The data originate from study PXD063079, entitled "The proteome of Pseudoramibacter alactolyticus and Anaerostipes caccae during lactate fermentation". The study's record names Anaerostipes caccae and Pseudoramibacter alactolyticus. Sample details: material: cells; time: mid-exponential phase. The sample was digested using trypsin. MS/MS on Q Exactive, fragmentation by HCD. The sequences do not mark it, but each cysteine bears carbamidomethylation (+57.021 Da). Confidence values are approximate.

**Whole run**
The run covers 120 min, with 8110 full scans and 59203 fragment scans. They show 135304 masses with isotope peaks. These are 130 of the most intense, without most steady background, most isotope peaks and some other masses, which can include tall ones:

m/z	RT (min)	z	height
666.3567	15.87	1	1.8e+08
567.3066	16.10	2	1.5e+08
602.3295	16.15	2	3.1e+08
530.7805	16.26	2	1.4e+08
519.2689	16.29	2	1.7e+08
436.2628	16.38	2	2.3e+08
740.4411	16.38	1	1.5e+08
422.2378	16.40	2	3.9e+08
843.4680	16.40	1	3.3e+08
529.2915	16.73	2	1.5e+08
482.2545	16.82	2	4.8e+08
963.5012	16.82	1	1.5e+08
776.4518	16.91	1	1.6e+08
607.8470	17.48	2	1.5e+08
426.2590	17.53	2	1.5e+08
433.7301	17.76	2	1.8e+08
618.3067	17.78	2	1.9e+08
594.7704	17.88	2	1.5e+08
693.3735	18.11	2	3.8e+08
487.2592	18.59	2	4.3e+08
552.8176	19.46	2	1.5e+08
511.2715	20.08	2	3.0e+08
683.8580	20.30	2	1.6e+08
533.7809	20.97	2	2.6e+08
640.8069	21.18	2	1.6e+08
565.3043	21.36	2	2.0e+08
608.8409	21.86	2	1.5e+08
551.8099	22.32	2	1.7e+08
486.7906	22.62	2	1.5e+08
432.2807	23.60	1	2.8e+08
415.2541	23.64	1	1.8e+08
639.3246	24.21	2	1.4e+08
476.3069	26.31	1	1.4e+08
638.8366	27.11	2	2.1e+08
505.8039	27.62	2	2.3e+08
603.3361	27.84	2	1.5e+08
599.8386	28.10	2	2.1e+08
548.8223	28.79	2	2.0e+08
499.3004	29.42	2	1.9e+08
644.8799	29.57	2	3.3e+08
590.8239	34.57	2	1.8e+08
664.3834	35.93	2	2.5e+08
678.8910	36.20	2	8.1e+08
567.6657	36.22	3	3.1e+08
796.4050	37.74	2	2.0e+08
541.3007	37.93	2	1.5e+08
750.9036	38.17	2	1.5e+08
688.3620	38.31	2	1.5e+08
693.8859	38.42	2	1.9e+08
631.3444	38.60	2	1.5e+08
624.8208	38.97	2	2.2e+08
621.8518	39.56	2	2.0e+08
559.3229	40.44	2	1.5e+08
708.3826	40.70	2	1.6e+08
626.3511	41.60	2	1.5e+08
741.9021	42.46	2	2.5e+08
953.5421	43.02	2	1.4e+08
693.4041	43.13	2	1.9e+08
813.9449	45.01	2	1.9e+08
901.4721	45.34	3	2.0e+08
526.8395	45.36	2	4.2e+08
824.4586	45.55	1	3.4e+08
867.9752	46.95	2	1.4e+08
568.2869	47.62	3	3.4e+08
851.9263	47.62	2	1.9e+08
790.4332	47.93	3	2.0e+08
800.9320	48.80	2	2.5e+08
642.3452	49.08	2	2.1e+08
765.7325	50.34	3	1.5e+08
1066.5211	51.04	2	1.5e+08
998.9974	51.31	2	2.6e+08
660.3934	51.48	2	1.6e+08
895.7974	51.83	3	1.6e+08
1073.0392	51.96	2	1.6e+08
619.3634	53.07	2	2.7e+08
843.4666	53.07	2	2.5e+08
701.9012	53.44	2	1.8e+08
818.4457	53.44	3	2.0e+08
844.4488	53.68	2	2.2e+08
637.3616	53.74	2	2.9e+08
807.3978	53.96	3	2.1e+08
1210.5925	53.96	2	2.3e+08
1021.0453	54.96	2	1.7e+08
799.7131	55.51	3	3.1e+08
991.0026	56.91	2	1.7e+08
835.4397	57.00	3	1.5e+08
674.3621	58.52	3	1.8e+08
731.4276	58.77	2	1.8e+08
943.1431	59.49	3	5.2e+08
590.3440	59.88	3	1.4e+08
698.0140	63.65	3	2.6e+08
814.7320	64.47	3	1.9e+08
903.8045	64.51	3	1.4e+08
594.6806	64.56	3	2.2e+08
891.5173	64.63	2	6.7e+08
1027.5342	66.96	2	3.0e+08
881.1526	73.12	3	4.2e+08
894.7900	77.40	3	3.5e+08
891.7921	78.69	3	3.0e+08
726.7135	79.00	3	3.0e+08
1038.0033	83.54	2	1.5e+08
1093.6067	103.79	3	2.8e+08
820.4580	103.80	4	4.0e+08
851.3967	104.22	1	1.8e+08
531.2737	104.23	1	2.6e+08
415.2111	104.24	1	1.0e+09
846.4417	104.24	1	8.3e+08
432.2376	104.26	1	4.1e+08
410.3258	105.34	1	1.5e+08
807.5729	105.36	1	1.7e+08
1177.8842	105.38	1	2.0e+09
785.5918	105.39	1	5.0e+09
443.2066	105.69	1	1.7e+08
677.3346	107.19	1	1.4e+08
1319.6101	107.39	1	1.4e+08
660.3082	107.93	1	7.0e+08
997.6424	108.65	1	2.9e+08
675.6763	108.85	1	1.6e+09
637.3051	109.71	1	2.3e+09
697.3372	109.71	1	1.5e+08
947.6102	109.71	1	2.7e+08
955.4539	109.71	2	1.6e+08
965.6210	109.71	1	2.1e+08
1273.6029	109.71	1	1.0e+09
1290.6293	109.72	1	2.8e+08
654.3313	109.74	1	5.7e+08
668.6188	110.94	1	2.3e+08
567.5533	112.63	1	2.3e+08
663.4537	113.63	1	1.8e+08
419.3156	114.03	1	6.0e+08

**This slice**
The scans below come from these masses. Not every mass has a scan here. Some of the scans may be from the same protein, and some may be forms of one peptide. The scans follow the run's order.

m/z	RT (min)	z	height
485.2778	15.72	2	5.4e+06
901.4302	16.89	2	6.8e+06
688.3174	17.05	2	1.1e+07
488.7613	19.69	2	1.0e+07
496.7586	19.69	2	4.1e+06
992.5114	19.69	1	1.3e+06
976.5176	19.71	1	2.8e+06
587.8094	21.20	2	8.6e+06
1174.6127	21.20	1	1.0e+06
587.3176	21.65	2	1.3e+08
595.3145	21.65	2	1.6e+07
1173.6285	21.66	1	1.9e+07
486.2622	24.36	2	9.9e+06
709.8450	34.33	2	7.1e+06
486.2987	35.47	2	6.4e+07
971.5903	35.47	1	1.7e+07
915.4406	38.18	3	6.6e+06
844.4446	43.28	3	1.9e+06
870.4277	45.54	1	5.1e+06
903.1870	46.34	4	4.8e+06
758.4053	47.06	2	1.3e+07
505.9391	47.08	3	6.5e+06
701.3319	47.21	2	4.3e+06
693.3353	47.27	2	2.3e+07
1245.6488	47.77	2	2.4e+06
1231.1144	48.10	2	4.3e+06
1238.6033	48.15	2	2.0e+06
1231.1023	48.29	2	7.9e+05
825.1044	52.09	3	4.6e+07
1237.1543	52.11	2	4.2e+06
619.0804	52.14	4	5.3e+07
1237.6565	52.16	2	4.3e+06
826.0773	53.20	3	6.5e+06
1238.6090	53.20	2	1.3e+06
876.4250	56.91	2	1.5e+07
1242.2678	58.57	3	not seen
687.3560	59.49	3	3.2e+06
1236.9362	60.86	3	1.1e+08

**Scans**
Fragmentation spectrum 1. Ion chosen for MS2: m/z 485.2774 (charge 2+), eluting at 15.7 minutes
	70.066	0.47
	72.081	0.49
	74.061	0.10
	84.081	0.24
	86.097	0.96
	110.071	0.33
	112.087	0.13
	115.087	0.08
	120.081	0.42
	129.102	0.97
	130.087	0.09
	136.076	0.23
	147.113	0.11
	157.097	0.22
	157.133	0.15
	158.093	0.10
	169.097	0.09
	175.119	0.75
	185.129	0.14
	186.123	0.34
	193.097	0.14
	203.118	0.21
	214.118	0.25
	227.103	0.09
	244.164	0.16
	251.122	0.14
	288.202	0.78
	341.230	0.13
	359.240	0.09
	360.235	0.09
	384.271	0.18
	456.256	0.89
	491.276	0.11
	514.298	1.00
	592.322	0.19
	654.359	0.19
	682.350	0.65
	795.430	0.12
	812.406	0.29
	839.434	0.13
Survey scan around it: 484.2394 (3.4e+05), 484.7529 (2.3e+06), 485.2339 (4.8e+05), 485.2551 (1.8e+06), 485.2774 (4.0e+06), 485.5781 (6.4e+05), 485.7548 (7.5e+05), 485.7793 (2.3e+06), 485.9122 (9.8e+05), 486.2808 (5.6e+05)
Fragment ions:
immonium P: 70.066
immonium L/I: 86.097
immonium R-17: 112.087
a2: 157.133
y1-17: 158.093
y1: 175.119
b2: 185.129
internal PE: 227.103
y2: 288.202
b3: 341.230
b4: 456.256
y4: 514.298
a6: 654.359
b6: 682.350
b7: 795.430
y7-17: 839.434
Peptide call: LARDPELR (confidence 0.80); or other (confidence 0.20)
Further peaks fit a co-eluting peptide: GVGYTMGKR/2 at m/z 484.75, with b2 157.097, b3 214.118, y3 360.235, y4 491.276, y5 592.322, y7 812.406

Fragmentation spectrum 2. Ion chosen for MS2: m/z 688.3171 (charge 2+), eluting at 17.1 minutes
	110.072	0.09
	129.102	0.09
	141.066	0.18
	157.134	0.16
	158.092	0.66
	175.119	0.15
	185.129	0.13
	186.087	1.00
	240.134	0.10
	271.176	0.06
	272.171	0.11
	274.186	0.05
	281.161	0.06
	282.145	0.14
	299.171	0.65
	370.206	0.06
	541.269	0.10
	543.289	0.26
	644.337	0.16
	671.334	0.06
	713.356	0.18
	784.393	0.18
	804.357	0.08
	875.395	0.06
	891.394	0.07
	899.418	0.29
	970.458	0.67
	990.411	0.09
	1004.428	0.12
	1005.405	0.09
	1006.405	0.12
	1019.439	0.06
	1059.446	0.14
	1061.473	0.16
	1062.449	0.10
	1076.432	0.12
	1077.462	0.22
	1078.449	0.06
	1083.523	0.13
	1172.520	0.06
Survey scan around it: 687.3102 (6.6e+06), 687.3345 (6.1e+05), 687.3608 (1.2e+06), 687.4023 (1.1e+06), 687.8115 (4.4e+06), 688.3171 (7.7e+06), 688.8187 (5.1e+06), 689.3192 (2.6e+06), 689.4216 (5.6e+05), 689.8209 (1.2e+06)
Fragment ions: no ion series assigned
Peptide call: none found

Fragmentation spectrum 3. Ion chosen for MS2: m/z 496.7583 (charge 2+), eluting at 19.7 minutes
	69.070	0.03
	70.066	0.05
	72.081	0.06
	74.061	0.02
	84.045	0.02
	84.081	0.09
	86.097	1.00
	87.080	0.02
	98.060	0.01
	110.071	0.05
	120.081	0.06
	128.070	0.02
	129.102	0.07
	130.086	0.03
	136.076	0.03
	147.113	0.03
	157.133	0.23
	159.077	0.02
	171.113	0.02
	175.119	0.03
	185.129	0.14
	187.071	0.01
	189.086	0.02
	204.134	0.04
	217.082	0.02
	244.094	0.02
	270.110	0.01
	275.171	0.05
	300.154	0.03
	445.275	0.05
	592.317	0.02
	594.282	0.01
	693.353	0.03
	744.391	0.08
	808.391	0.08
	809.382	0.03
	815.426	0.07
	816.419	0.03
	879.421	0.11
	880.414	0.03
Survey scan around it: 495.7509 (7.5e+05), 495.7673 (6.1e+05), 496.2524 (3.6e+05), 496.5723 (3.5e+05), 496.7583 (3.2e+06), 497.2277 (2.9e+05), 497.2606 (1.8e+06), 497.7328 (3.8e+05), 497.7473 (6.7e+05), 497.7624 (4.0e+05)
Fragment ions:
immonium T: 74.061
immonium K-17: 84.081
immonium L/I: 86.097
y1-18: 129.102
y1-17: 130.086
y1: 147.113
a2: 157.133
internal AD-28: 159.077
internal GL: 171.113
b2: 185.129
internal AD: 187.071
internal DT-28: 189.086
y2: 204.134
internal DT: 217.082
y3: 275.171
b3: 300.154
y5: 445.275
y6: 592.317
y7: 693.353
y8-64: 744.391
y8: 808.391
y9-64: 815.426
y9: 879.421
Peptide call: IADTM[Oxidation]GLAGK (confidence 0.99)

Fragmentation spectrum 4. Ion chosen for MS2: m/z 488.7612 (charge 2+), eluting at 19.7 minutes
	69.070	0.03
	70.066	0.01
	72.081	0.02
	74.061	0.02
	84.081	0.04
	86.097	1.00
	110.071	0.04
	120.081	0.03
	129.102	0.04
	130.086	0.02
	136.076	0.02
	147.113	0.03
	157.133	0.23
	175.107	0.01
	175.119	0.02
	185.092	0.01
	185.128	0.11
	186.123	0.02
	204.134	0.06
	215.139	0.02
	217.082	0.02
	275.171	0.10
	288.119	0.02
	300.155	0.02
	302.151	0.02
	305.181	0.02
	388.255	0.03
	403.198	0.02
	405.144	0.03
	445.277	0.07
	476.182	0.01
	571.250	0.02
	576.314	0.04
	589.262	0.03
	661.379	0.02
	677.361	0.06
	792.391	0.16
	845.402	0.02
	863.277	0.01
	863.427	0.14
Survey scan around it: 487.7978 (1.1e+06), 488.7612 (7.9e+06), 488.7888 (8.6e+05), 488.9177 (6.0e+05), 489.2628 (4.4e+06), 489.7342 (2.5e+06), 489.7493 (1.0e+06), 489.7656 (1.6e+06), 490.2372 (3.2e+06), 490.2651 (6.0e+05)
Compared with scan 3, this peptide measures about 15.99 Da lighter. Recurring here: that scan's b2, b3, y1, y2, y3 and y5. Moved by the same mass: scan 3's y6 to 576.314, y7 to 677.361, y8 to 792.391, y9 to 863.427.
Fragment ions:
immonium T: 74.061
immonium K-17: 84.081
immonium L/I: 86.097
y1-18: 129.102
y1-17: 130.086
y1: 147.113
a2: 157.133
b2: 185.128
y2-18: 186.123
y2: 204.134
internal DT: 217.082
y3: 275.171
internal ADT: 288.119
b3: 300.155
internal MGL: 302.151
y4: 388.255
internal TMGL: 403.198
internal DTMG: 405.144
y5: 445.277
b6-18: 571.250
y6: 576.314
b6: 589.262
y7: 677.361
y8: 792.391
y9: 863.427
Peptide call: IADTMGLAGK (confidence 0.99)

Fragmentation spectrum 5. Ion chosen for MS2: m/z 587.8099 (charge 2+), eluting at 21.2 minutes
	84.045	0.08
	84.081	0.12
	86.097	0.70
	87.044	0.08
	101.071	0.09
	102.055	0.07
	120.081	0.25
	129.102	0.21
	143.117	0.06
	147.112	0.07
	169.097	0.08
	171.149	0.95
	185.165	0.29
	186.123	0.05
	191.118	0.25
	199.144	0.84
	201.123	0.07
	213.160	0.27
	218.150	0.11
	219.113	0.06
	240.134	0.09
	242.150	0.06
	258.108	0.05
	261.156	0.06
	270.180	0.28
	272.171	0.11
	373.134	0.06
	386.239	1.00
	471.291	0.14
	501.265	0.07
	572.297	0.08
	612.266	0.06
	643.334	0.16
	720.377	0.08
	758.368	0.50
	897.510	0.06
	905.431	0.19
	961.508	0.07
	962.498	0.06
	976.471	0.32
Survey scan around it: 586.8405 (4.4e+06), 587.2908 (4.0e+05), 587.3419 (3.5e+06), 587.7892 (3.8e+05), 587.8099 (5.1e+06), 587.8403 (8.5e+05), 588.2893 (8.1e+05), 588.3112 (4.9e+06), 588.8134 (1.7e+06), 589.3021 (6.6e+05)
Fragment ions:
immonium K-17: 84.081
immonium F: 120.081
y1-18: 129.102
y1: 147.112
internal PA: 169.097
a2: 171.149
internal AF-28: 191.118
b2: 199.144
y2-17: 201.123
y2: 218.150
internal AF: 219.113
internal PAA: 240.134
internal N[Deamidated]AA: 258.108
b3: 270.180
internal N[Deamidated]AAD: 373.134
y4: 386.239
y5: 501.265
y6: 572.297
y7: 643.334
y8: 758.368
y9: 905.431
y10: 976.471
Peptide call: VVAFN[Deamidated]AADPAAK (confidence 0.99)

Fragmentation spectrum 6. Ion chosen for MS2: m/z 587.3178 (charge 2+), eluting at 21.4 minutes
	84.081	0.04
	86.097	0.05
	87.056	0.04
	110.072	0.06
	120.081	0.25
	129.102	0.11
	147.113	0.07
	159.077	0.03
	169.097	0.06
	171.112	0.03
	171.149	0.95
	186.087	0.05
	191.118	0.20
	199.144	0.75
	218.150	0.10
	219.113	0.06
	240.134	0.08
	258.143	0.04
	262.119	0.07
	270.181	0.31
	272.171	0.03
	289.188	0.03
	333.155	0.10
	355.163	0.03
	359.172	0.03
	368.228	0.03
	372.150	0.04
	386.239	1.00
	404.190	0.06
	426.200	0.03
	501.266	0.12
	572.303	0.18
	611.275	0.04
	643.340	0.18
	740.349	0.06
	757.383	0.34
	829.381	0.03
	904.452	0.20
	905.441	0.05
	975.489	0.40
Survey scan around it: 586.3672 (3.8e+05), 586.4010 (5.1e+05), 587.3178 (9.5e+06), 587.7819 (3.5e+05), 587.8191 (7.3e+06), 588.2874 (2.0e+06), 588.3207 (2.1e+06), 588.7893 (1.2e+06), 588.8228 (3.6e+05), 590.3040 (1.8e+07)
Against scan 5, this peptide measures about 0.98 Da lighter. Recurring here: scan 5's b2, b3, y1, y2, y4, y5, y6 and y7. Moved by the same mass: scan 5's y8 to 757.383, y9 to 904.452, y10 to 975.489.
Fragment ions:
immonium K-17: 84.081
immonium N: 87.056
immonium F: 120.081
y1-18: 129.102
y1: 147.113
internal PA: 169.097
internal VA: 171.112
a2: 171.149
internal NA: 186.087
internal AF-28: 191.118
b2: 199.144
y2: 218.150
internal AF: 219.113
internal PAA: 240.134
internal FN: 262.119
b3: 270.181
y3: 289.188
internal AFN: 333.155
internal AADP: 355.163
y4-18: 368.228
internal NAAD: 372.150
y4: 386.239
internal AFNA: 404.190
y5: 501.266
y6: 572.303
y7: 643.340
y8-17: 740.349
y8: 757.383
y9: 904.452
y10: 975.489
Peptide call: VVAFNAADPAAK (confidence 0.99)

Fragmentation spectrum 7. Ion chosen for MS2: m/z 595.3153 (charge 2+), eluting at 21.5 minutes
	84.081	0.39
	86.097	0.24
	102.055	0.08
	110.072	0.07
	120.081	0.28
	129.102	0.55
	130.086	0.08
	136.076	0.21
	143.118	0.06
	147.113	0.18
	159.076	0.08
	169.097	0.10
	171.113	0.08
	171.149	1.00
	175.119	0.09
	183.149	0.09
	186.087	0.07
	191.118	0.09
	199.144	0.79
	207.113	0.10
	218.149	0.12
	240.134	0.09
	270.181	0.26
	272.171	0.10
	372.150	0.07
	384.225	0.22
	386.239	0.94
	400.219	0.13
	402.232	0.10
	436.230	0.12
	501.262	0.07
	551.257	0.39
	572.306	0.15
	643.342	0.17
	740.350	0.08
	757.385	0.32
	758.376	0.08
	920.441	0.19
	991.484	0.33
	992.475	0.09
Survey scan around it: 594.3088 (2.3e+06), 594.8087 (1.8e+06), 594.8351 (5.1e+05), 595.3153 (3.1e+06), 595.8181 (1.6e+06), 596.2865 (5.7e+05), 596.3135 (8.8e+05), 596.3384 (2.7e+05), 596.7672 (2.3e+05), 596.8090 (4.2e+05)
Fragment ions: no ion series assigned
Peptide call: no reliable match

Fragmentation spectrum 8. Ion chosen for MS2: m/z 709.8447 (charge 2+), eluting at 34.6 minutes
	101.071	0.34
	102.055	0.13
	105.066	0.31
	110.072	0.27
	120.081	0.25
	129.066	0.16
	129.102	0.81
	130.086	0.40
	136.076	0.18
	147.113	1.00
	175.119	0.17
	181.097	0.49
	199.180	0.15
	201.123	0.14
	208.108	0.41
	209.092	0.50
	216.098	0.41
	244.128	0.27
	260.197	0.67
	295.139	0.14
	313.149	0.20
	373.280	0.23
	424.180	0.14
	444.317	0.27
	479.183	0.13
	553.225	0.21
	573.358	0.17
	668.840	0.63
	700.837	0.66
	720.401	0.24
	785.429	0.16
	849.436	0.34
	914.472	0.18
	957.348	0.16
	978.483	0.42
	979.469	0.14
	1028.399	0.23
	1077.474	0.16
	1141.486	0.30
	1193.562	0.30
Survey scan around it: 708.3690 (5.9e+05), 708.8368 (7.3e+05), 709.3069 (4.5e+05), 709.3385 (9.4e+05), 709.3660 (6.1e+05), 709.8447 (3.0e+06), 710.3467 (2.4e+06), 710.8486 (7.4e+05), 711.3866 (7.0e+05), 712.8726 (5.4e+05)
Fragment ions:
a1: 101.071
immonium E: 102.055
y1-18: 129.102
y1-17: 130.086
y1: 147.113
b2-18: 208.108
b2-17: 209.092
internal SQ: 216.098
y2: 260.197
b3-18: 295.139
b3: 313.149
y3: 373.280
b4-17: 424.180
y4: 444.317
b5-17: 553.225
y5: 573.358
precursor-18^2: 700.837
y6: 720.401
y7: 849.436
b8-18: 957.348
y8: 978.483
b9-18: 1028.399
b10-18: 1141.486
y10: 1193.562
Peptide call: QPSQEEM[Oxidation]EALLK (confidence 0.99)

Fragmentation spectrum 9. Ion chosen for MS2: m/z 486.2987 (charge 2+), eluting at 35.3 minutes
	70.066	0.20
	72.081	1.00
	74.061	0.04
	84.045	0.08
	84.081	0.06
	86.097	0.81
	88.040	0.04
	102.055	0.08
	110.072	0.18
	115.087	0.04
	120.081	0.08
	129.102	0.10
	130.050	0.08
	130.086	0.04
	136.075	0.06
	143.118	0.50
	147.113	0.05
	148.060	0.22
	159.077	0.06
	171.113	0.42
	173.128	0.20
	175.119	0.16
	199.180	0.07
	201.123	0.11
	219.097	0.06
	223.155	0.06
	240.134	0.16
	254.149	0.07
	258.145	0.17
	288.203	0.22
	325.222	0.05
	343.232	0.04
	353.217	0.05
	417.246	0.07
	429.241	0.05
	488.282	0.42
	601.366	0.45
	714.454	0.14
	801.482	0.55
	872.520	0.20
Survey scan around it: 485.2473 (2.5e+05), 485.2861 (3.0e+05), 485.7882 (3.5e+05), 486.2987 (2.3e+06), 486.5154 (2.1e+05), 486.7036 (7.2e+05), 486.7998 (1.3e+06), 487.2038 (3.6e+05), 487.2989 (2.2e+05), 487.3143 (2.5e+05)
Fragment ions:
immonium V: 72.081
immonium E-18: 84.045
immonium L/I: 86.097
immonium E: 102.055
a2: 143.118
internal AS: 159.077
b2: 171.113
internal SL-28: 173.128
y1: 175.119
internal SL: 201.123
b3-18: 240.134
b3: 258.145
y2: 288.203
b4-18: 353.217
y3: 417.246
y4: 488.282
y5: 601.366
y6: 714.454
y7: 801.482
y8: 872.520
Peptide call: VASLIAELR (confidence 0.99)

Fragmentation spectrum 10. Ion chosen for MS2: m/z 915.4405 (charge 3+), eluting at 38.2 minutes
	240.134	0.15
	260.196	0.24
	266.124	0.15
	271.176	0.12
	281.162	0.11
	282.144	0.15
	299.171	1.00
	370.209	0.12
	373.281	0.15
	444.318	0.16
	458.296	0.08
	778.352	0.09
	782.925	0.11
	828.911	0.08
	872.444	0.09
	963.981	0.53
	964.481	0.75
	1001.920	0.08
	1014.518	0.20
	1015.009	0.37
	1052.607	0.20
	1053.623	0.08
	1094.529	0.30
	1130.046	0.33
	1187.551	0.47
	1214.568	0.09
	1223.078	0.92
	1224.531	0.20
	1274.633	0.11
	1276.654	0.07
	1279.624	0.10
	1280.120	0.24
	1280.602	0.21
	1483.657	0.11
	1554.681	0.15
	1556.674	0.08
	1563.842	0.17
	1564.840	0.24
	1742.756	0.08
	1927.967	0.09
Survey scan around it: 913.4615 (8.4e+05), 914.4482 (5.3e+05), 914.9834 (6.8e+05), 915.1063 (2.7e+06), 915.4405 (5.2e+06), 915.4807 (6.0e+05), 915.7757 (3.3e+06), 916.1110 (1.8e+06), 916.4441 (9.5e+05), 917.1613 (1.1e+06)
Fragment ions:
y2: 260.196
a3: 271.176
b3-18: 281.162
b3-17: 282.144
b3: 299.171
b4: 370.209
y3: 373.281
y4: 444.318
y17^2: 963.981
y17^2 13C: 964.481
y18^2: 1014.518
y19^2: 1094.529
y20^2: 1130.046
y21^2: 1187.551
y22-17^2: 1214.568
y22^2: 1223.078
y11: 1274.633
y23^2: 1279.624
y23^2 13C: 1280.120
Peptide call: NAIADACTPSSPRQPSQEEMEALLK as its M+1 isotope (confidence 0.90)

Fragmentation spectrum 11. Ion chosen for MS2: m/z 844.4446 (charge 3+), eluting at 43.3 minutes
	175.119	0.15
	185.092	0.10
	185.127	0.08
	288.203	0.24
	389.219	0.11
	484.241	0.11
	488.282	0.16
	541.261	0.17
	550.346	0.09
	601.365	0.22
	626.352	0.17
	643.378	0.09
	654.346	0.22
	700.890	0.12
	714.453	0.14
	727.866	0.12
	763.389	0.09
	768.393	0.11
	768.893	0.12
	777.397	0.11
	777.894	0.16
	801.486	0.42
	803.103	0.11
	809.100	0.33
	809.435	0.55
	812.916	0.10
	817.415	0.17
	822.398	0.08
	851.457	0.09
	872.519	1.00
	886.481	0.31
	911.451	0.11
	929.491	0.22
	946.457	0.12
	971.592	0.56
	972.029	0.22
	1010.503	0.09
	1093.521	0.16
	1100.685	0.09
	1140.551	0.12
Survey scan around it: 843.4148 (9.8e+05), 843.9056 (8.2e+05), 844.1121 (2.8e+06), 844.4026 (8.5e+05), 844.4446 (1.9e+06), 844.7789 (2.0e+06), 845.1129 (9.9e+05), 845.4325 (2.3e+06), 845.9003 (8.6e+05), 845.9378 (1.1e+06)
Compared with scan 9, this peptide measures about 1559.73 Da heavier. Recurring here: that scan's y1, y2, y4, y5, y6, y7 and y8.
Fragment ions:
y1: 175.119
b2: 185.127
y2: 288.203
b5-64: 484.241
y4: 488.282
b6-64: 541.261
y10^2: 550.346
y5: 601.365
y12^2: 643.378
b7-64: 654.346
y13^2: 700.890
y6: 714.453
y7: 801.486
y8: 872.519
y9: 971.592
Peptide call: IADTM[Oxidation]GLAGK[Acetyl]DDGEKVASLIAELR (confidence 0.80); or [Acetyl]-IADTM[Oxidation]GLAGKDDGEKVASLIAELR (confidence 0.10)

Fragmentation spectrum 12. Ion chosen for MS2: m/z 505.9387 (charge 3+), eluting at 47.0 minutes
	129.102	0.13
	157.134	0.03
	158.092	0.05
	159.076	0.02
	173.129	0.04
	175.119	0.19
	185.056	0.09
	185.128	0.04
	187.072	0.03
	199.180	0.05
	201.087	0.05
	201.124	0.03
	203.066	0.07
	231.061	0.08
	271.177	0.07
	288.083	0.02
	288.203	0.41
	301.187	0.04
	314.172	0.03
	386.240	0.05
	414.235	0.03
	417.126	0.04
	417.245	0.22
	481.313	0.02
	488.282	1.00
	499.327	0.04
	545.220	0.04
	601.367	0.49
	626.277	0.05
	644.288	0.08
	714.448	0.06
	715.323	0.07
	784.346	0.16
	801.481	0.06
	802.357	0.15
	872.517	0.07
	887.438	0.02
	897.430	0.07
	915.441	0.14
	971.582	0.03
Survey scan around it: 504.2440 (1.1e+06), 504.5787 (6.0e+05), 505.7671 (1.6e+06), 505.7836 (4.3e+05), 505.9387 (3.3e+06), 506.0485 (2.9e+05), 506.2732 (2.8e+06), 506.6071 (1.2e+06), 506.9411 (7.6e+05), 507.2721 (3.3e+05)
Relative to scan 9, this peptide measures about 544.21 Da heavier. Shared peaks include that scan's y1, y2, y3, y4, y5, y6, y7 and y8. Moved by the same mass: that scan's b2 to 715.323 (b7 here), b3 to 802.357 (b8 here).
Fragment ions:
internal IA-28: 157.134
y1-17: 158.092
internal AS: 159.076
internal SL-28: 173.129
y1: 175.119
internal IA: 185.128
internal GE: 187.072
internal AE: 201.087
internal SL: 201.124
a2: 203.066
b2: 231.061
y2-17: 271.177
b3: 288.083
y2: 288.203
y5^2: 301.187
internal IAE: 314.172
internal KVAS: 386.240
internal GEKV: 414.235
b4: 417.126
y3: 417.245
y4: 488.282
b5: 545.220
y5: 601.367
b6-18: 626.277
b6: 644.288
y6: 714.448
b7: 715.323
b8-18: 784.346
y7: 801.481
b8: 802.357
y8: 872.517
b9-18: 897.430
b9: 915.441
y9: 971.582
Peptide call: DDGEKVASLIAELR (confidence 0.99)

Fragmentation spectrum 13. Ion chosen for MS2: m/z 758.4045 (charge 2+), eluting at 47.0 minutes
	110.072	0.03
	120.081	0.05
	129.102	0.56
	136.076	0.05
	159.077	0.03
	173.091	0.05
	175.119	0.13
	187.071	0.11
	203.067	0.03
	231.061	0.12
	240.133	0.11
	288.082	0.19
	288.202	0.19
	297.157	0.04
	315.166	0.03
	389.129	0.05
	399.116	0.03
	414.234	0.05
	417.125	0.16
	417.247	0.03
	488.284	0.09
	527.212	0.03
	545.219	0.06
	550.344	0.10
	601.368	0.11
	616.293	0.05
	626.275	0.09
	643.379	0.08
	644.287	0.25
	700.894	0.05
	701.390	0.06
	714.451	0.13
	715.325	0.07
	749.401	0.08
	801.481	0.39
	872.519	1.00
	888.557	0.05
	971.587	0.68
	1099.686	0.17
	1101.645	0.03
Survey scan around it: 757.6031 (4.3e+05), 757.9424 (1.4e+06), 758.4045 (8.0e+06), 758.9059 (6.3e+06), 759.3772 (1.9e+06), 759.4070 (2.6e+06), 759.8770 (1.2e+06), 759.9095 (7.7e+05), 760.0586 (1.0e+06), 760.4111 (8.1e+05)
The same neutral mass as scan 12, at another charge and at about the same time. The peaks in common include that scan's y2, y3, y4, y5, y6, y7, y8 and y9.
Fragment ions:
internal AS: 159.077
y1: 175.119
internal GE: 187.071
a2: 203.067
b2: 231.061
b3: 288.082
y2: 288.202
internal GEK-18: 297.157
internal GEK: 315.166
a4: 389.129
b4-18: 399.116
internal GEKV: 414.234
b4: 417.125
y3: 417.247
y4: 488.284
b5-18: 527.212
b5: 545.219
y10^2: 550.344
y5: 601.368
a6: 616.293
b6-18: 626.275
y12^2: 643.379
b6: 644.287
y13^2: 700.894
y13^2 13C: 701.390
y6: 714.451
b7: 715.325
precursor-18^2: 749.401
y7: 801.481
y8: 872.519
y9: 971.587
y10: 1099.686
Peptide call: DDGEKVASLIAELR (confidence 0.99)

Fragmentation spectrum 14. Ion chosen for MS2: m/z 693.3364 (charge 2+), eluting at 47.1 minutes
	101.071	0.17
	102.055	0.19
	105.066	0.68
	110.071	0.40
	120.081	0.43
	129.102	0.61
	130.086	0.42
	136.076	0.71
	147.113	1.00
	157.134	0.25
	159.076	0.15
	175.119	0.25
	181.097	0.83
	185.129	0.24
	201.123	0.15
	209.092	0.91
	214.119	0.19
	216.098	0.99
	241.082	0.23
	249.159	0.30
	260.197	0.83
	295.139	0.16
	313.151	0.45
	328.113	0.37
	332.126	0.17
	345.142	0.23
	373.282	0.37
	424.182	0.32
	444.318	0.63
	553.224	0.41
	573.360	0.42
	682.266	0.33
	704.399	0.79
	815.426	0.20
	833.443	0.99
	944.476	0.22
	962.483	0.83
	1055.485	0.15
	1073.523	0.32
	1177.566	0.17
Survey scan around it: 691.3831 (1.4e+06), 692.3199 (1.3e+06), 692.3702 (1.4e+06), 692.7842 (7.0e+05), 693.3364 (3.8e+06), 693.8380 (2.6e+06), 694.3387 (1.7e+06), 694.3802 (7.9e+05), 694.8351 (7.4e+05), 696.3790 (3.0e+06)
Relative to scan 8, this peptide measures about 33.02 Da lighter. Recurring here: that scan's y1, y2, y3, y4 and y5.
Fragment ions:
immonium Q: 101.071
immonium E: 102.055
y1-18: 129.102
y1-17: 130.086
y1: 147.113
internal AL-28: 157.134
a2: 181.097
internal AL: 185.129
b2: 209.092
internal SQ: 216.098
y2: 260.197
internal PSQ-18: 295.139
internal PSQ: 313.151
internal MEA: 332.126
internal SQE: 345.142
y3: 373.282
b4: 424.182
y4: 444.318
b5: 553.224
y5: 573.360
b6: 682.266
y6: 704.399
y7-18: 815.426
y7: 833.443
y8-18: 944.476
y8: 962.483
y9-17: 1073.523
y10: 1177.566
Peptide call: [Gln->pyro-Glu]-QPSQEEMEALLK (confidence 0.99)

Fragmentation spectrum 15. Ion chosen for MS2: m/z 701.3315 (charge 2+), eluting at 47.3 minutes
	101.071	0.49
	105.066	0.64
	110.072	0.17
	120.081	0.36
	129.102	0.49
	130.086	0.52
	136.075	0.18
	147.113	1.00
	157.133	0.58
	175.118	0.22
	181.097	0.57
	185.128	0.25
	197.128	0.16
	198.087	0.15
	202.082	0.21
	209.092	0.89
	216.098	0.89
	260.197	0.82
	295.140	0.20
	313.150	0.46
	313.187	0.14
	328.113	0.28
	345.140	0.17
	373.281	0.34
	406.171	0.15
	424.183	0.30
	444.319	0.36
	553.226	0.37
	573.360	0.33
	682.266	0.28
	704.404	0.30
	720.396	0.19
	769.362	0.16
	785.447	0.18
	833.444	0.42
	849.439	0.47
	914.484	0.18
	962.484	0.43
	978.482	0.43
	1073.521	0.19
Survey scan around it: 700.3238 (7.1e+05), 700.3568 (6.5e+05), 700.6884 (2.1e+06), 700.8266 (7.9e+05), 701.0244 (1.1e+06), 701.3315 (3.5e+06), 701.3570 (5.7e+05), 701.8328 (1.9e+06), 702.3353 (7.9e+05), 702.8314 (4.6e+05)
Against scan 14, this peptide measures about 15.99 Da heavier. Shared peaks include that scan's b4, b5, b6, y1, y2, y3, y4 and y5. Shifted by that mass: that scan's y6 to 720.396, y7 to 849.439, y8 to 978.482.
Fragment ions:
immonium Q: 101.071
y1-18: 129.102
y1-17: 130.086
y1: 147.113
internal AL-28: 157.133
a2: 181.097
internal AL: 185.128
internal SQ-18: 198.087
b2: 209.092
internal SQ: 216.098
y2: 260.197
internal PSQ-18: 295.140
internal PSQ: 313.150
internal SQE: 345.140
y3: 373.281
b4-18: 406.171
b4: 424.183
y4: 444.319
b5: 553.226
y5: 573.360
b6: 682.266
y6: 720.396
y7: 849.439
y8-64: 914.484
y8: 978.482
Peptide call: [Gln->pyro-Glu]-QPSQEEM[Oxidation]EALLK (confidence 0.99)

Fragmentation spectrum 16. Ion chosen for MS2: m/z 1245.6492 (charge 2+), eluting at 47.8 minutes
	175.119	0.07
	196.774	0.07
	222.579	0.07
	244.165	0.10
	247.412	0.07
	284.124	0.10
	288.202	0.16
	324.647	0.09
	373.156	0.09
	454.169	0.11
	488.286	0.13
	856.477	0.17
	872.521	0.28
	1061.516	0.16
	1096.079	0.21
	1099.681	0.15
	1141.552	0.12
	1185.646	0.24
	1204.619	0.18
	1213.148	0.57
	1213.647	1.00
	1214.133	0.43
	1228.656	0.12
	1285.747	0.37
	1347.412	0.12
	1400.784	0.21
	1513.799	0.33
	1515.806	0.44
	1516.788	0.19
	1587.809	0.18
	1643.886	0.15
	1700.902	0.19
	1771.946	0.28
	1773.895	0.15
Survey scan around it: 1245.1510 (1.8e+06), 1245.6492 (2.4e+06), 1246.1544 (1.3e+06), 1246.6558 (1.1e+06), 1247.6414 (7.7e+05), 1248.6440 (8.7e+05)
Fragment ions:
y1: 175.119
y2: 288.202
y4: 488.286
y8: 872.521
y10: 1099.681
precursor-64^2: 1213.148
precursor-64^2 13C: 1213.647
y12: 1285.747
y13: 1400.784
y14: 1515.806
y15: 1643.886
y16: 1700.902
y17: 1771.946
Peptide call: IADTM[Oxidation]GLAGKDDGEKVASLIAELR as its M+1 isotope (confidence 0.90)

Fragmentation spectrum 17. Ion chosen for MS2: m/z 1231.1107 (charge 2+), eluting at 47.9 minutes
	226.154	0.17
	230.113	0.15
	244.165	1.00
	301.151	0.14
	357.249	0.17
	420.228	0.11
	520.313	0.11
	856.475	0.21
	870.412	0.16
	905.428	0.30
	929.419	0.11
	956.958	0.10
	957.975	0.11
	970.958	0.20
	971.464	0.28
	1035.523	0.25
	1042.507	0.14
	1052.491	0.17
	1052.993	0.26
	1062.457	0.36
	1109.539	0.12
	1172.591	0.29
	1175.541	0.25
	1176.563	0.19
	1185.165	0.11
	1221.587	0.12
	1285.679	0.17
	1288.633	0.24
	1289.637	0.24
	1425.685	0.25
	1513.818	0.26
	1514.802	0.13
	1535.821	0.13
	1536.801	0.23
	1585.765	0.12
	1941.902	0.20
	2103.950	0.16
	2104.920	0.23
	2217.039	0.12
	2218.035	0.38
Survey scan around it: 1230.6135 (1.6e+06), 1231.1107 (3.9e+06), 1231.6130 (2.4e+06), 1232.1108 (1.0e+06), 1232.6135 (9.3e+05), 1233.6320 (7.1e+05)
Fragment ions:
y2-18: 226.154
b3: 230.113
y2: 244.165
b4: 301.151
y3: 357.249
y4: 520.313
b19^2: 905.428
b20^2: 970.958
b20^2 13C: 971.464
y10: 1035.523
b21^2: 1052.491
b21^2 13C: 1052.993
b11: 1062.457
y11: 1172.591
b12: 1175.541
precursor-18^2: 1221.587
y12: 1285.679
b13: 1288.633
b13 13C: 1289.637
b14: 1425.685
y14: 1535.821
b21: 2103.950
b22: 2217.039
b22 13C: 2218.035
Peptide call: TGAAFADYGAHIIHGAANAMYLPK as its M+1 isotope (confidence 0.90)

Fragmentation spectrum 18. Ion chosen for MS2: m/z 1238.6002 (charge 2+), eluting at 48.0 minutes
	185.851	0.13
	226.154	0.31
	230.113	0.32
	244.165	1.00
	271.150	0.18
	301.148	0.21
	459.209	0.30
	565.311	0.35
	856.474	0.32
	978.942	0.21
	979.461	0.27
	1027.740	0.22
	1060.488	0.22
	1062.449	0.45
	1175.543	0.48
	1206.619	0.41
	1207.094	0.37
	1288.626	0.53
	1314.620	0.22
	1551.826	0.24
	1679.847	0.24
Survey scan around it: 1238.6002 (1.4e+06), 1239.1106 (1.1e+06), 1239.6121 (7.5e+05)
Fragment ions:
y2-18: 226.154
b3: 230.113
y2: 244.165
b4: 301.148
b20^2: 978.942
b21^2: 1060.488
b11: 1062.449
b12: 1175.543
b13: 1288.626
y14: 1551.826
y16: 1679.847
Peptide call: TGAAFADYGAHIIHGAANAM[Oxidation]YLPK (confidence 0.90)

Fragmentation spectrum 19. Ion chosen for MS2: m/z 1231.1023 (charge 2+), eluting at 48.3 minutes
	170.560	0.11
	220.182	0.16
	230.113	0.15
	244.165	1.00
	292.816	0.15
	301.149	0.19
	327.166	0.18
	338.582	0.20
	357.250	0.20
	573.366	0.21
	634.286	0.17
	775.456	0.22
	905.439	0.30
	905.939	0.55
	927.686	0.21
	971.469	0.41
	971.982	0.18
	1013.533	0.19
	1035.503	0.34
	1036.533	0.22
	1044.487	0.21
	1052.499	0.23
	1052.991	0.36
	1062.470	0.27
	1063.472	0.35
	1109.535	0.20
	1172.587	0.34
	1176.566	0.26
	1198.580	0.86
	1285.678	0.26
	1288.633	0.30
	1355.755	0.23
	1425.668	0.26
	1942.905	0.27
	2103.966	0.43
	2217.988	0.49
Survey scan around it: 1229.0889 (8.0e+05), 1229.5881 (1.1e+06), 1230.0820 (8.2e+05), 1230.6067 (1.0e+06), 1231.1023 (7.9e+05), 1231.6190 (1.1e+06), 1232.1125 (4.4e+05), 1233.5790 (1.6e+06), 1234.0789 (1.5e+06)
Fragment ions:
b3: 230.113
y2: 244.165
b4: 301.149
y3: 357.250
b7: 634.286
b19^2: 905.439
b19^2 13C: 905.939
y18^2: 971.469
b21^2: 1052.499
b21^2 13C: 1052.991
b11: 1062.470
b11 13C: 1063.472
y11: 1172.587
y12: 1285.678
b13: 1288.633
b14: 1425.668
b21: 2103.966
Peptide call: TGAAFADYGAHIIHGAANAMYLPK as its M+1 isotope (confidence 0.50); or TGAAFADYGAHIIHGAAN[Deamidated]AMYLPK (confidence 0.15); or other (confidence 0.35)

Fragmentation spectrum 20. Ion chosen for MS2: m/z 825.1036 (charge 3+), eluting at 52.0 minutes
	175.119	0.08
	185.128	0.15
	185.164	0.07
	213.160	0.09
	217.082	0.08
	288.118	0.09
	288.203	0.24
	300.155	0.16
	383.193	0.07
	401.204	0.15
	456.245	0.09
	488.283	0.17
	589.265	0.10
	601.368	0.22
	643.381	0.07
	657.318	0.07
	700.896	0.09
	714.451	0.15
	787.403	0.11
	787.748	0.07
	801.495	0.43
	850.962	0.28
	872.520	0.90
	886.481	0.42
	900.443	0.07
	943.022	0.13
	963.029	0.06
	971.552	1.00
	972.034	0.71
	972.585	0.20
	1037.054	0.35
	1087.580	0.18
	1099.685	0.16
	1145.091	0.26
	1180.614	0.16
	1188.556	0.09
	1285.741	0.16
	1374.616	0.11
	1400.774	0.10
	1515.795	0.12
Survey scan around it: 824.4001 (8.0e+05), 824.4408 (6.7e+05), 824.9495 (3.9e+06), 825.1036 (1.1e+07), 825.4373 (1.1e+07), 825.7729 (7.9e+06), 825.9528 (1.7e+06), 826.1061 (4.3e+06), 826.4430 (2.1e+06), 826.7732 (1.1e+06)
Against scan 13, this peptide measures about 957.49 Da heavier. Recurring here: scan 13's y2, y4, y5, y6, y8, y10, y12^2 and y13^2. Moved by the same mass: scan 13's b2 to 1188.556 (b12 here), b4 to 1374.616 (b14 here).
Fragment ions:
y1: 175.119
b2: 185.128
internal DT: 217.082
internal ADT: 288.118
y2: 288.203
b3: 300.155
b4-18: 383.193
b4: 401.204
y4: 488.283
b6: 589.265
y5: 601.368
y12^2: 643.381
y13^2: 700.896
y6: 714.451
y23^3: 787.403
y16^2: 850.962
y8: 872.520
y17^2: 886.481
y18^2: 943.022
y19-17^2: 963.029
y20^2: 1037.054
y21^2: 1087.580
y10: 1099.685
y22^2: 1145.091
y23^2: 1180.614
b12: 1188.556
y12: 1285.741
b14: 1374.616
y13: 1400.774
y14: 1515.795
Peptide call: IADTMGLAGKDDGEKVASLIAELR (confidence 0.99)

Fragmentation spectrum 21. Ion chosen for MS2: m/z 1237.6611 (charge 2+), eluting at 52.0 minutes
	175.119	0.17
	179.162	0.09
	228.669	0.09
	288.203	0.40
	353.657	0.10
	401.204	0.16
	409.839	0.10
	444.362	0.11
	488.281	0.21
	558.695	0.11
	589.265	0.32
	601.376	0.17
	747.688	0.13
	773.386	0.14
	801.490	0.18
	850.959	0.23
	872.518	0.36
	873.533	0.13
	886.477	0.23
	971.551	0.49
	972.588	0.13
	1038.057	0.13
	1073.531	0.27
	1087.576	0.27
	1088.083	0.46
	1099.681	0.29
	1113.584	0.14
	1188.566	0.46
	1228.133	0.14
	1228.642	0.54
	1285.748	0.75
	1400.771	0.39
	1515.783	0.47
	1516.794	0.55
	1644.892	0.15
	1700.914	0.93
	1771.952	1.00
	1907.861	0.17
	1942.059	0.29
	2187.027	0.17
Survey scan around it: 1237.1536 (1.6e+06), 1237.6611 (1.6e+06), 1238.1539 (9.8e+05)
Fragment ions:
y1: 175.119
y2: 288.203
b4: 401.204
y4: 488.281
b6: 589.265
b8: 773.386
y7: 801.490
y16^2: 850.959
y8: 872.518
y17^2: 886.477
b11: 1073.531
y21^2: 1087.576
y21^2 13C: 1088.083
y10: 1099.681
b12: 1188.566
precursor-18^2: 1228.133
precursor-17^2: 1228.642
y12: 1285.748
y13: 1400.771
y14: 1515.783
y14 13C: 1516.794
y16: 1700.914
y17: 1771.952
y19: 1942.059
Peptide call: IADTMGLAGKDDGEKVASLIAELR as its M+1 isotope (confidence 0.99)

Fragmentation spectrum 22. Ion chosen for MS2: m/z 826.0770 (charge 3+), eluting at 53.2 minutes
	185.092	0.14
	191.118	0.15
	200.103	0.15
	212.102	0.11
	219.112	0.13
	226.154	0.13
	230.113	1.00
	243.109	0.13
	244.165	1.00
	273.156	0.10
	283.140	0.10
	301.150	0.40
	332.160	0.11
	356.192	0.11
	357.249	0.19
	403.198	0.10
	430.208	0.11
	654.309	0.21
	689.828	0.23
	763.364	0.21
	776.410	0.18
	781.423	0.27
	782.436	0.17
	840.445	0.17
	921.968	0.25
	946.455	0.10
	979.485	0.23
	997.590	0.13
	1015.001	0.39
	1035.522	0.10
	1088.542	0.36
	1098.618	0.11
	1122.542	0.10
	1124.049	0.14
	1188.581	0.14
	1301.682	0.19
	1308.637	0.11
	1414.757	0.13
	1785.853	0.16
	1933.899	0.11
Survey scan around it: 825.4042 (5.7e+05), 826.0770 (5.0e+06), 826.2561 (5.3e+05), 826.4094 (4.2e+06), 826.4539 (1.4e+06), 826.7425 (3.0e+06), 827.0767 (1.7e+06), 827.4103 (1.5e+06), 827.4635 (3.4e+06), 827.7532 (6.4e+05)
The same neutral mass as scan 18, at another charge, but 5 min later. Shared peaks include that scan's b3, b4 and y2.
Fragment ions:
internal AF-28: 191.118
internal GAA: 200.103
b3-18: 212.102
internal AF: 219.112
y2-18: 226.154
b3: 230.113
y2: 244.165
a4: 273.156
b4-18: 283.140
b4: 301.150
y3: 357.249
b5-18: 430.208
y14^2: 776.410
y16^2: 840.445
y17^2: 921.968
y18^2: 979.485
y19^2: 1015.001
y20^2: 1088.542
y21^2: 1124.049
y11: 1188.581
y12: 1301.682
y13: 1414.757
Peptide call: TGAAFADYGAHIIHGAANAM[Oxidation]YLPK (confidence 0.95)

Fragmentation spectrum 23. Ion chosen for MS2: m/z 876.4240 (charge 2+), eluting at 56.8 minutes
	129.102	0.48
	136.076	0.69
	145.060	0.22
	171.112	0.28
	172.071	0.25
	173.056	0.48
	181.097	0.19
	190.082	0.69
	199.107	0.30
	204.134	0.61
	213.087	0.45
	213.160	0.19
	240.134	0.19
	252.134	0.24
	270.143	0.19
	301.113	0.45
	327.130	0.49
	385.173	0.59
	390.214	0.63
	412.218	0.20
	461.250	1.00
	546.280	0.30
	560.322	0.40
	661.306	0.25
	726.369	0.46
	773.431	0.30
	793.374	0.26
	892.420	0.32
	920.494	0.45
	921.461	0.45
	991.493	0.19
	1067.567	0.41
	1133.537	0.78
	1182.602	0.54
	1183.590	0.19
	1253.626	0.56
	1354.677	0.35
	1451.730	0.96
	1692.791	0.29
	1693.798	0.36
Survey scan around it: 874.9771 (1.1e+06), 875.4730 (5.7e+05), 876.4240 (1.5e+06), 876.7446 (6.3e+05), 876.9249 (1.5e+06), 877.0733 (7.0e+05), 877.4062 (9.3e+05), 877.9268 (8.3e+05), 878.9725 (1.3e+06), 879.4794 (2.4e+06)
Fragment ions:
y1-18: 129.102
a2: 145.060
internal VA: 171.112
b2: 173.056
internal PT-18: 181.097
internal PT: 199.107
y2: 204.134
internal PTA-18: 252.134
internal PTA: 270.143
b3: 301.113
internal PTAD: 385.173
y3: 390.214
y4: 461.250
y5: 560.322
y13^2: 726.369
y7: 773.431
y8: 920.494
y9: 1067.567
y10: 1182.602
y11: 1253.626
y12: 1354.677
y13: 1451.730
Peptide call: DGQPTADFFNVVAWGK (confidence 0.99)

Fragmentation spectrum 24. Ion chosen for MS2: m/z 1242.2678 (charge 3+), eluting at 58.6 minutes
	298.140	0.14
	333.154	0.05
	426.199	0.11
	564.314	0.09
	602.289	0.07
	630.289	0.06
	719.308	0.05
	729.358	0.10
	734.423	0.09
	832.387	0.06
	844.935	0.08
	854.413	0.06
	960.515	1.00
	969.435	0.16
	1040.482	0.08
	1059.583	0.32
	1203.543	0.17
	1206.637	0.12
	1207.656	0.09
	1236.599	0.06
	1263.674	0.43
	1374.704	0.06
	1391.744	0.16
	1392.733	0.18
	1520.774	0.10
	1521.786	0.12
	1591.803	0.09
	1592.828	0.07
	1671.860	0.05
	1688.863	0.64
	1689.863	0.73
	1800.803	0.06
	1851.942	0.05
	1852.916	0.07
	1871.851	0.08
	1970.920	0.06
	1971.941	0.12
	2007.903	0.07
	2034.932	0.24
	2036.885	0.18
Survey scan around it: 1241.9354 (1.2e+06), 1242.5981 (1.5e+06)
Fragment ions:
internal PAE: 298.140
internal QGF: 333.154
internal PAEQ: 426.199
y4: 564.314
internal PAEQGF: 630.289
b7: 719.308
y6: 734.423
b8: 832.387
y15^2: 844.935
y8: 960.515
y9: 1059.583
y10: 1206.637
b12: 1236.599
y11: 1263.674
y12-17: 1374.704
y12: 1391.744
y13: 1520.774
y13 13C: 1521.786
y14: 1591.803
y15-17: 1671.860
y15: 1688.863
y15 13C: 1689.863
b18: 1800.803
y16: 1851.942
b19: 1871.851
b20-64: 1970.920
b20: 2034.932
Peptide call: AM[Oxidation]SDALNIPHGIGTYGADAYPAEQGFVPEAVFLER as its M+2 isotope (confidence 0.90)

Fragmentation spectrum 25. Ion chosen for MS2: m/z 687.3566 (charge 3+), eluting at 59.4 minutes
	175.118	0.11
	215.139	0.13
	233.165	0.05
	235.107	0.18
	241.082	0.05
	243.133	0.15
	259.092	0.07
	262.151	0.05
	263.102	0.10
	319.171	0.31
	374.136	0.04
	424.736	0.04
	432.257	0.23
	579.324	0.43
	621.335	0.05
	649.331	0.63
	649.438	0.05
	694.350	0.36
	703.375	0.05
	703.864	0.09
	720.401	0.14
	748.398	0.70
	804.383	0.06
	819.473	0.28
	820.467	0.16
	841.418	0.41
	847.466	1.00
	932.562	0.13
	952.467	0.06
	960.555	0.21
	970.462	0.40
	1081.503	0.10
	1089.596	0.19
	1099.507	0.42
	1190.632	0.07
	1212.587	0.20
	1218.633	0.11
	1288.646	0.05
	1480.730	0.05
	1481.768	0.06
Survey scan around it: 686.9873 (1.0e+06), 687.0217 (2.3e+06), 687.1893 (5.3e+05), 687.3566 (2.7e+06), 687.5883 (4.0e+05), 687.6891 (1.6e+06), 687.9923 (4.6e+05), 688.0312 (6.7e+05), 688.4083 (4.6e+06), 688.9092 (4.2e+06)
Fragment ions:
y1: 175.118
internal LE-28: 215.139
internal FD-28: 235.107
internal EE-18: 241.082
internal LE: 243.133
internal EE: 259.092
y2: 262.151
internal FD: 263.102
y3: 319.171
y4: 432.257
y5: 579.324
a5: 621.335
b5: 649.331
y6: 694.350
a6: 720.401
b6: 748.398
a7: 819.473
y7: 841.418
b7: 847.466
b8: 960.555
y8: 970.462
y9-18: 1081.503
b9: 1089.596
y9: 1099.507
a10: 1190.632
y10: 1212.587
b10: 1218.633
b12: 1480.730
Peptide call: RYVTEVVLEEFDFIGSR as its M+1 isotope (confidence 0.99)

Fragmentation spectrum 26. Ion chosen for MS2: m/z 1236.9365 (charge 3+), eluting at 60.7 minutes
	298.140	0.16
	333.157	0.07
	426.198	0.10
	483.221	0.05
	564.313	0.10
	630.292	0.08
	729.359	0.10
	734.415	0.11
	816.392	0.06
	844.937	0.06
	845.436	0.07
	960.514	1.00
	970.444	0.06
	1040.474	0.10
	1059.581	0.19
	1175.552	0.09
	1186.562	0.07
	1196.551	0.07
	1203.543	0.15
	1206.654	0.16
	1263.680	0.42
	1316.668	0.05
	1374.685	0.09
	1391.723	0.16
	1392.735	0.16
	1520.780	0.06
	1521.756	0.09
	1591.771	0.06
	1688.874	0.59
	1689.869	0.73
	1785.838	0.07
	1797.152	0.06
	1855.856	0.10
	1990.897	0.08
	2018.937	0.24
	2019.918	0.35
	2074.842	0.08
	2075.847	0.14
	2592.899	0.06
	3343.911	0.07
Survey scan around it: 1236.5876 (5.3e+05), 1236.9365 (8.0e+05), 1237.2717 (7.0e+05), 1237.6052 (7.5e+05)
Fragment ions:
internal PAE: 298.140
internal QGF: 333.157
internal PAEQ: 426.198
internal PAEQG: 483.221
y4: 564.313
internal PAEQGF: 630.292
y6: 734.415
b8: 816.392
y15^2: 844.937
y7-18: 845.436
y8: 960.514
y9: 1059.581
y10: 1206.654
y11: 1263.680
y12-17: 1374.685
y12: 1391.723
y12 13C: 1392.735
y13: 1520.780
y15: 1688.874
y15 13C: 1689.869
b19: 1855.856
b20: 2018.937
Peptide call: AMSDALNIPHGIGTYGADAYPAEQGFVPEAVFLER as its M+2 isotope (confidence 0.90)

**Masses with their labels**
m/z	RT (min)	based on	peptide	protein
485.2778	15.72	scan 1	LARDPELR (uncertain)	Single-stranded DNA-binding protein (E6MIL0), if the peptide is right
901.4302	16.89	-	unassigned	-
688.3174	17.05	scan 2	unassigned	-
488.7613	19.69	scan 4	IADTMGLAGK	Alcohol dehydrogenase, iron-dependent (E6MJ68)
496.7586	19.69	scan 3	IADTM[Oxidation]GLAGK	Alcohol dehydrogenase, iron-dependent (E6MJ68)
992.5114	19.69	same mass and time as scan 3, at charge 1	IADTM[Oxidation]GLAGK	Alcohol dehydrogenase, iron-dependent (E6MJ68)
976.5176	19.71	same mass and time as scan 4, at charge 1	IADTMGLAGK	Alcohol dehydrogenase, iron-dependent (E6MJ68)
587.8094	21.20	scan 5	VVAFN[Deamidated]AADPAAK	Alcohol dehydrogenase, iron-dependent (E6MJ68)
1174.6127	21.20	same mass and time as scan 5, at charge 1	VVAFN[Deamidated]AADPAAK	Alcohol dehydrogenase, iron-dependent (E6MJ68)
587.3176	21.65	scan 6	VVAFNAADPAAK	Alcohol dehydrogenase, iron-dependent (E6MJ68)
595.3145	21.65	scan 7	unassigned	-
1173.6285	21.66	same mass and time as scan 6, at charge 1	VVAFNAADPAAK	Alcohol dehydrogenase, iron-dependent (E6MJ68)
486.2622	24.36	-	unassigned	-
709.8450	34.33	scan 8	QPSQEEM[Oxidation]EALLK	Alcohol dehydrogenase, iron-dependent (E6MJ68)
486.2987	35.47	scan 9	VASLIAELR	Alcohol dehydrogenase, iron-dependent (E6MJ68)
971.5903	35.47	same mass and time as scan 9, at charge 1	VASLIAELR	Alcohol dehydrogenase, iron-dependent (E6MJ68)
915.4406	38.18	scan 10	NAIADACTPSSPRQPSQEEMEALLK as its M+1 isotope	Alcohol dehydrogenase, iron-dependent (E6MJ68)
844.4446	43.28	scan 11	IADTM[Oxidation]GLAGK[Acetyl]DDGEKVASLIAELR (site uncertain)	Alcohol dehydrogenase, iron-dependent (E6MJ68)
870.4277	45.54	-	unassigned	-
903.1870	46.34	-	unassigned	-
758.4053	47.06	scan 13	DDGEKVASLIAELR	Alcohol dehydrogenase, iron-dependent (E6MJ68)
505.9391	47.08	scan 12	DDGEKVASLIAELR	Alcohol dehydrogenase, iron-dependent (E6MJ68)
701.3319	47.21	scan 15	[Gln->pyro-Glu]-QPSQEEM[Oxidation]EALLK	Alcohol dehydrogenase, iron-dependent (E6MJ68)
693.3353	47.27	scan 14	[Gln->pyro-Glu]-QPSQEEMEALLK	Alcohol dehydrogenase, iron-dependent (E6MJ68)
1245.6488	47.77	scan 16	IADTM[Oxidation]GLAGKDDGEKVASLIAELR as its M+1 isotope	Alcohol dehydrogenase, iron-dependent (E6MJ68)
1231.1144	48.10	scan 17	TGAAFADYGAHIIHGAANAMYLPK as its M+1 isotope	Alcohol dehydrogenase, iron-dependent (E6MJ68)
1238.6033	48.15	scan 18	TGAAFADYGAHIIHGAANAM[Oxidation]YLPK	Alcohol dehydrogenase, iron-dependent (E6MJ68)
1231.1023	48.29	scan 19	TGAAFADYGAHIIHGAANAMYLPK as its M+1 isotope (uncertain)	Alcohol dehydrogenase, iron-dependent (E6MJ68), if the peptide is right
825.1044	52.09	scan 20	IADTMGLAGKDDGEKVASLIAELR	Alcohol dehydrogenase, iron-dependent (E6MJ68)
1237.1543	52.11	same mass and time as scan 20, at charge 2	IADTMGLAGKDDGEKVASLIAELR	Alcohol dehydrogenase, iron-dependent (E6MJ68)
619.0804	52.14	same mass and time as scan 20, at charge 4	IADTMGLAGKDDGEKVASLIAELR	Alcohol dehydrogenase, iron-dependent (E6MJ68)
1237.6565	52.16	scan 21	IADTMGLAGKDDGEKVASLIAELR as its M+1 isotope	Alcohol dehydrogenase, iron-dependent (E6MJ68)
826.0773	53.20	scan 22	TGAAFADYGAHIIHGAANAM[Oxidation]YLPK	Alcohol dehydrogenase, iron-dependent (E6MJ68)
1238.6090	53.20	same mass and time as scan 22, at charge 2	TGAAFADYGAHIIHGAANAM[Oxidation]YLPK	Alcohol dehydrogenase, iron-dependent (E6MJ68)
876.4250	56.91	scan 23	DGQPTADFFNVVAWGK	Single-stranded DNA-binding protein (E6MIL0)
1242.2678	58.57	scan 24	AM[Oxidation]SDALNIPHGIGTYGADAYPAEQGFVPEAVFLER as its M+2 isotope	Alcohol dehydrogenase, iron-dependent (E6MJ68)
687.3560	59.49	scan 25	RYVTEVVLEEFDFIGSR as its M+1 isotope	Single-stranded DNA-binding protein (E6MIL0)
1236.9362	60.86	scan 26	AMSDALNIPHGIGTYGADAYPAEQGFVPEAVFLER as its M+2 isotope	Alcohol dehydrogenase, iron-dependent (E6MJ68)

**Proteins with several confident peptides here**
- Scans 3, 4, 5, 6, 8, 9, 10, 11, 12, 13, 14, 15, 16, 17, 18, 20, 21, 22, 24 and 26: 9 peptides of Alcohol dehydrogenase, iron-dependent (HMP0721_2053, E6MJ68). These scans cover residues 273-308, 314-372 and 379-403 of its 413 residues. Scan 19 may belong here too.
- Scans 23 and 25: 2 peptides of Single-stranded DNA-binding protein (HMP0721_1845, E6MIL0). These scans cover residues 39-54 and 88-104 of its 147 residues. Scan 1 may belong here too.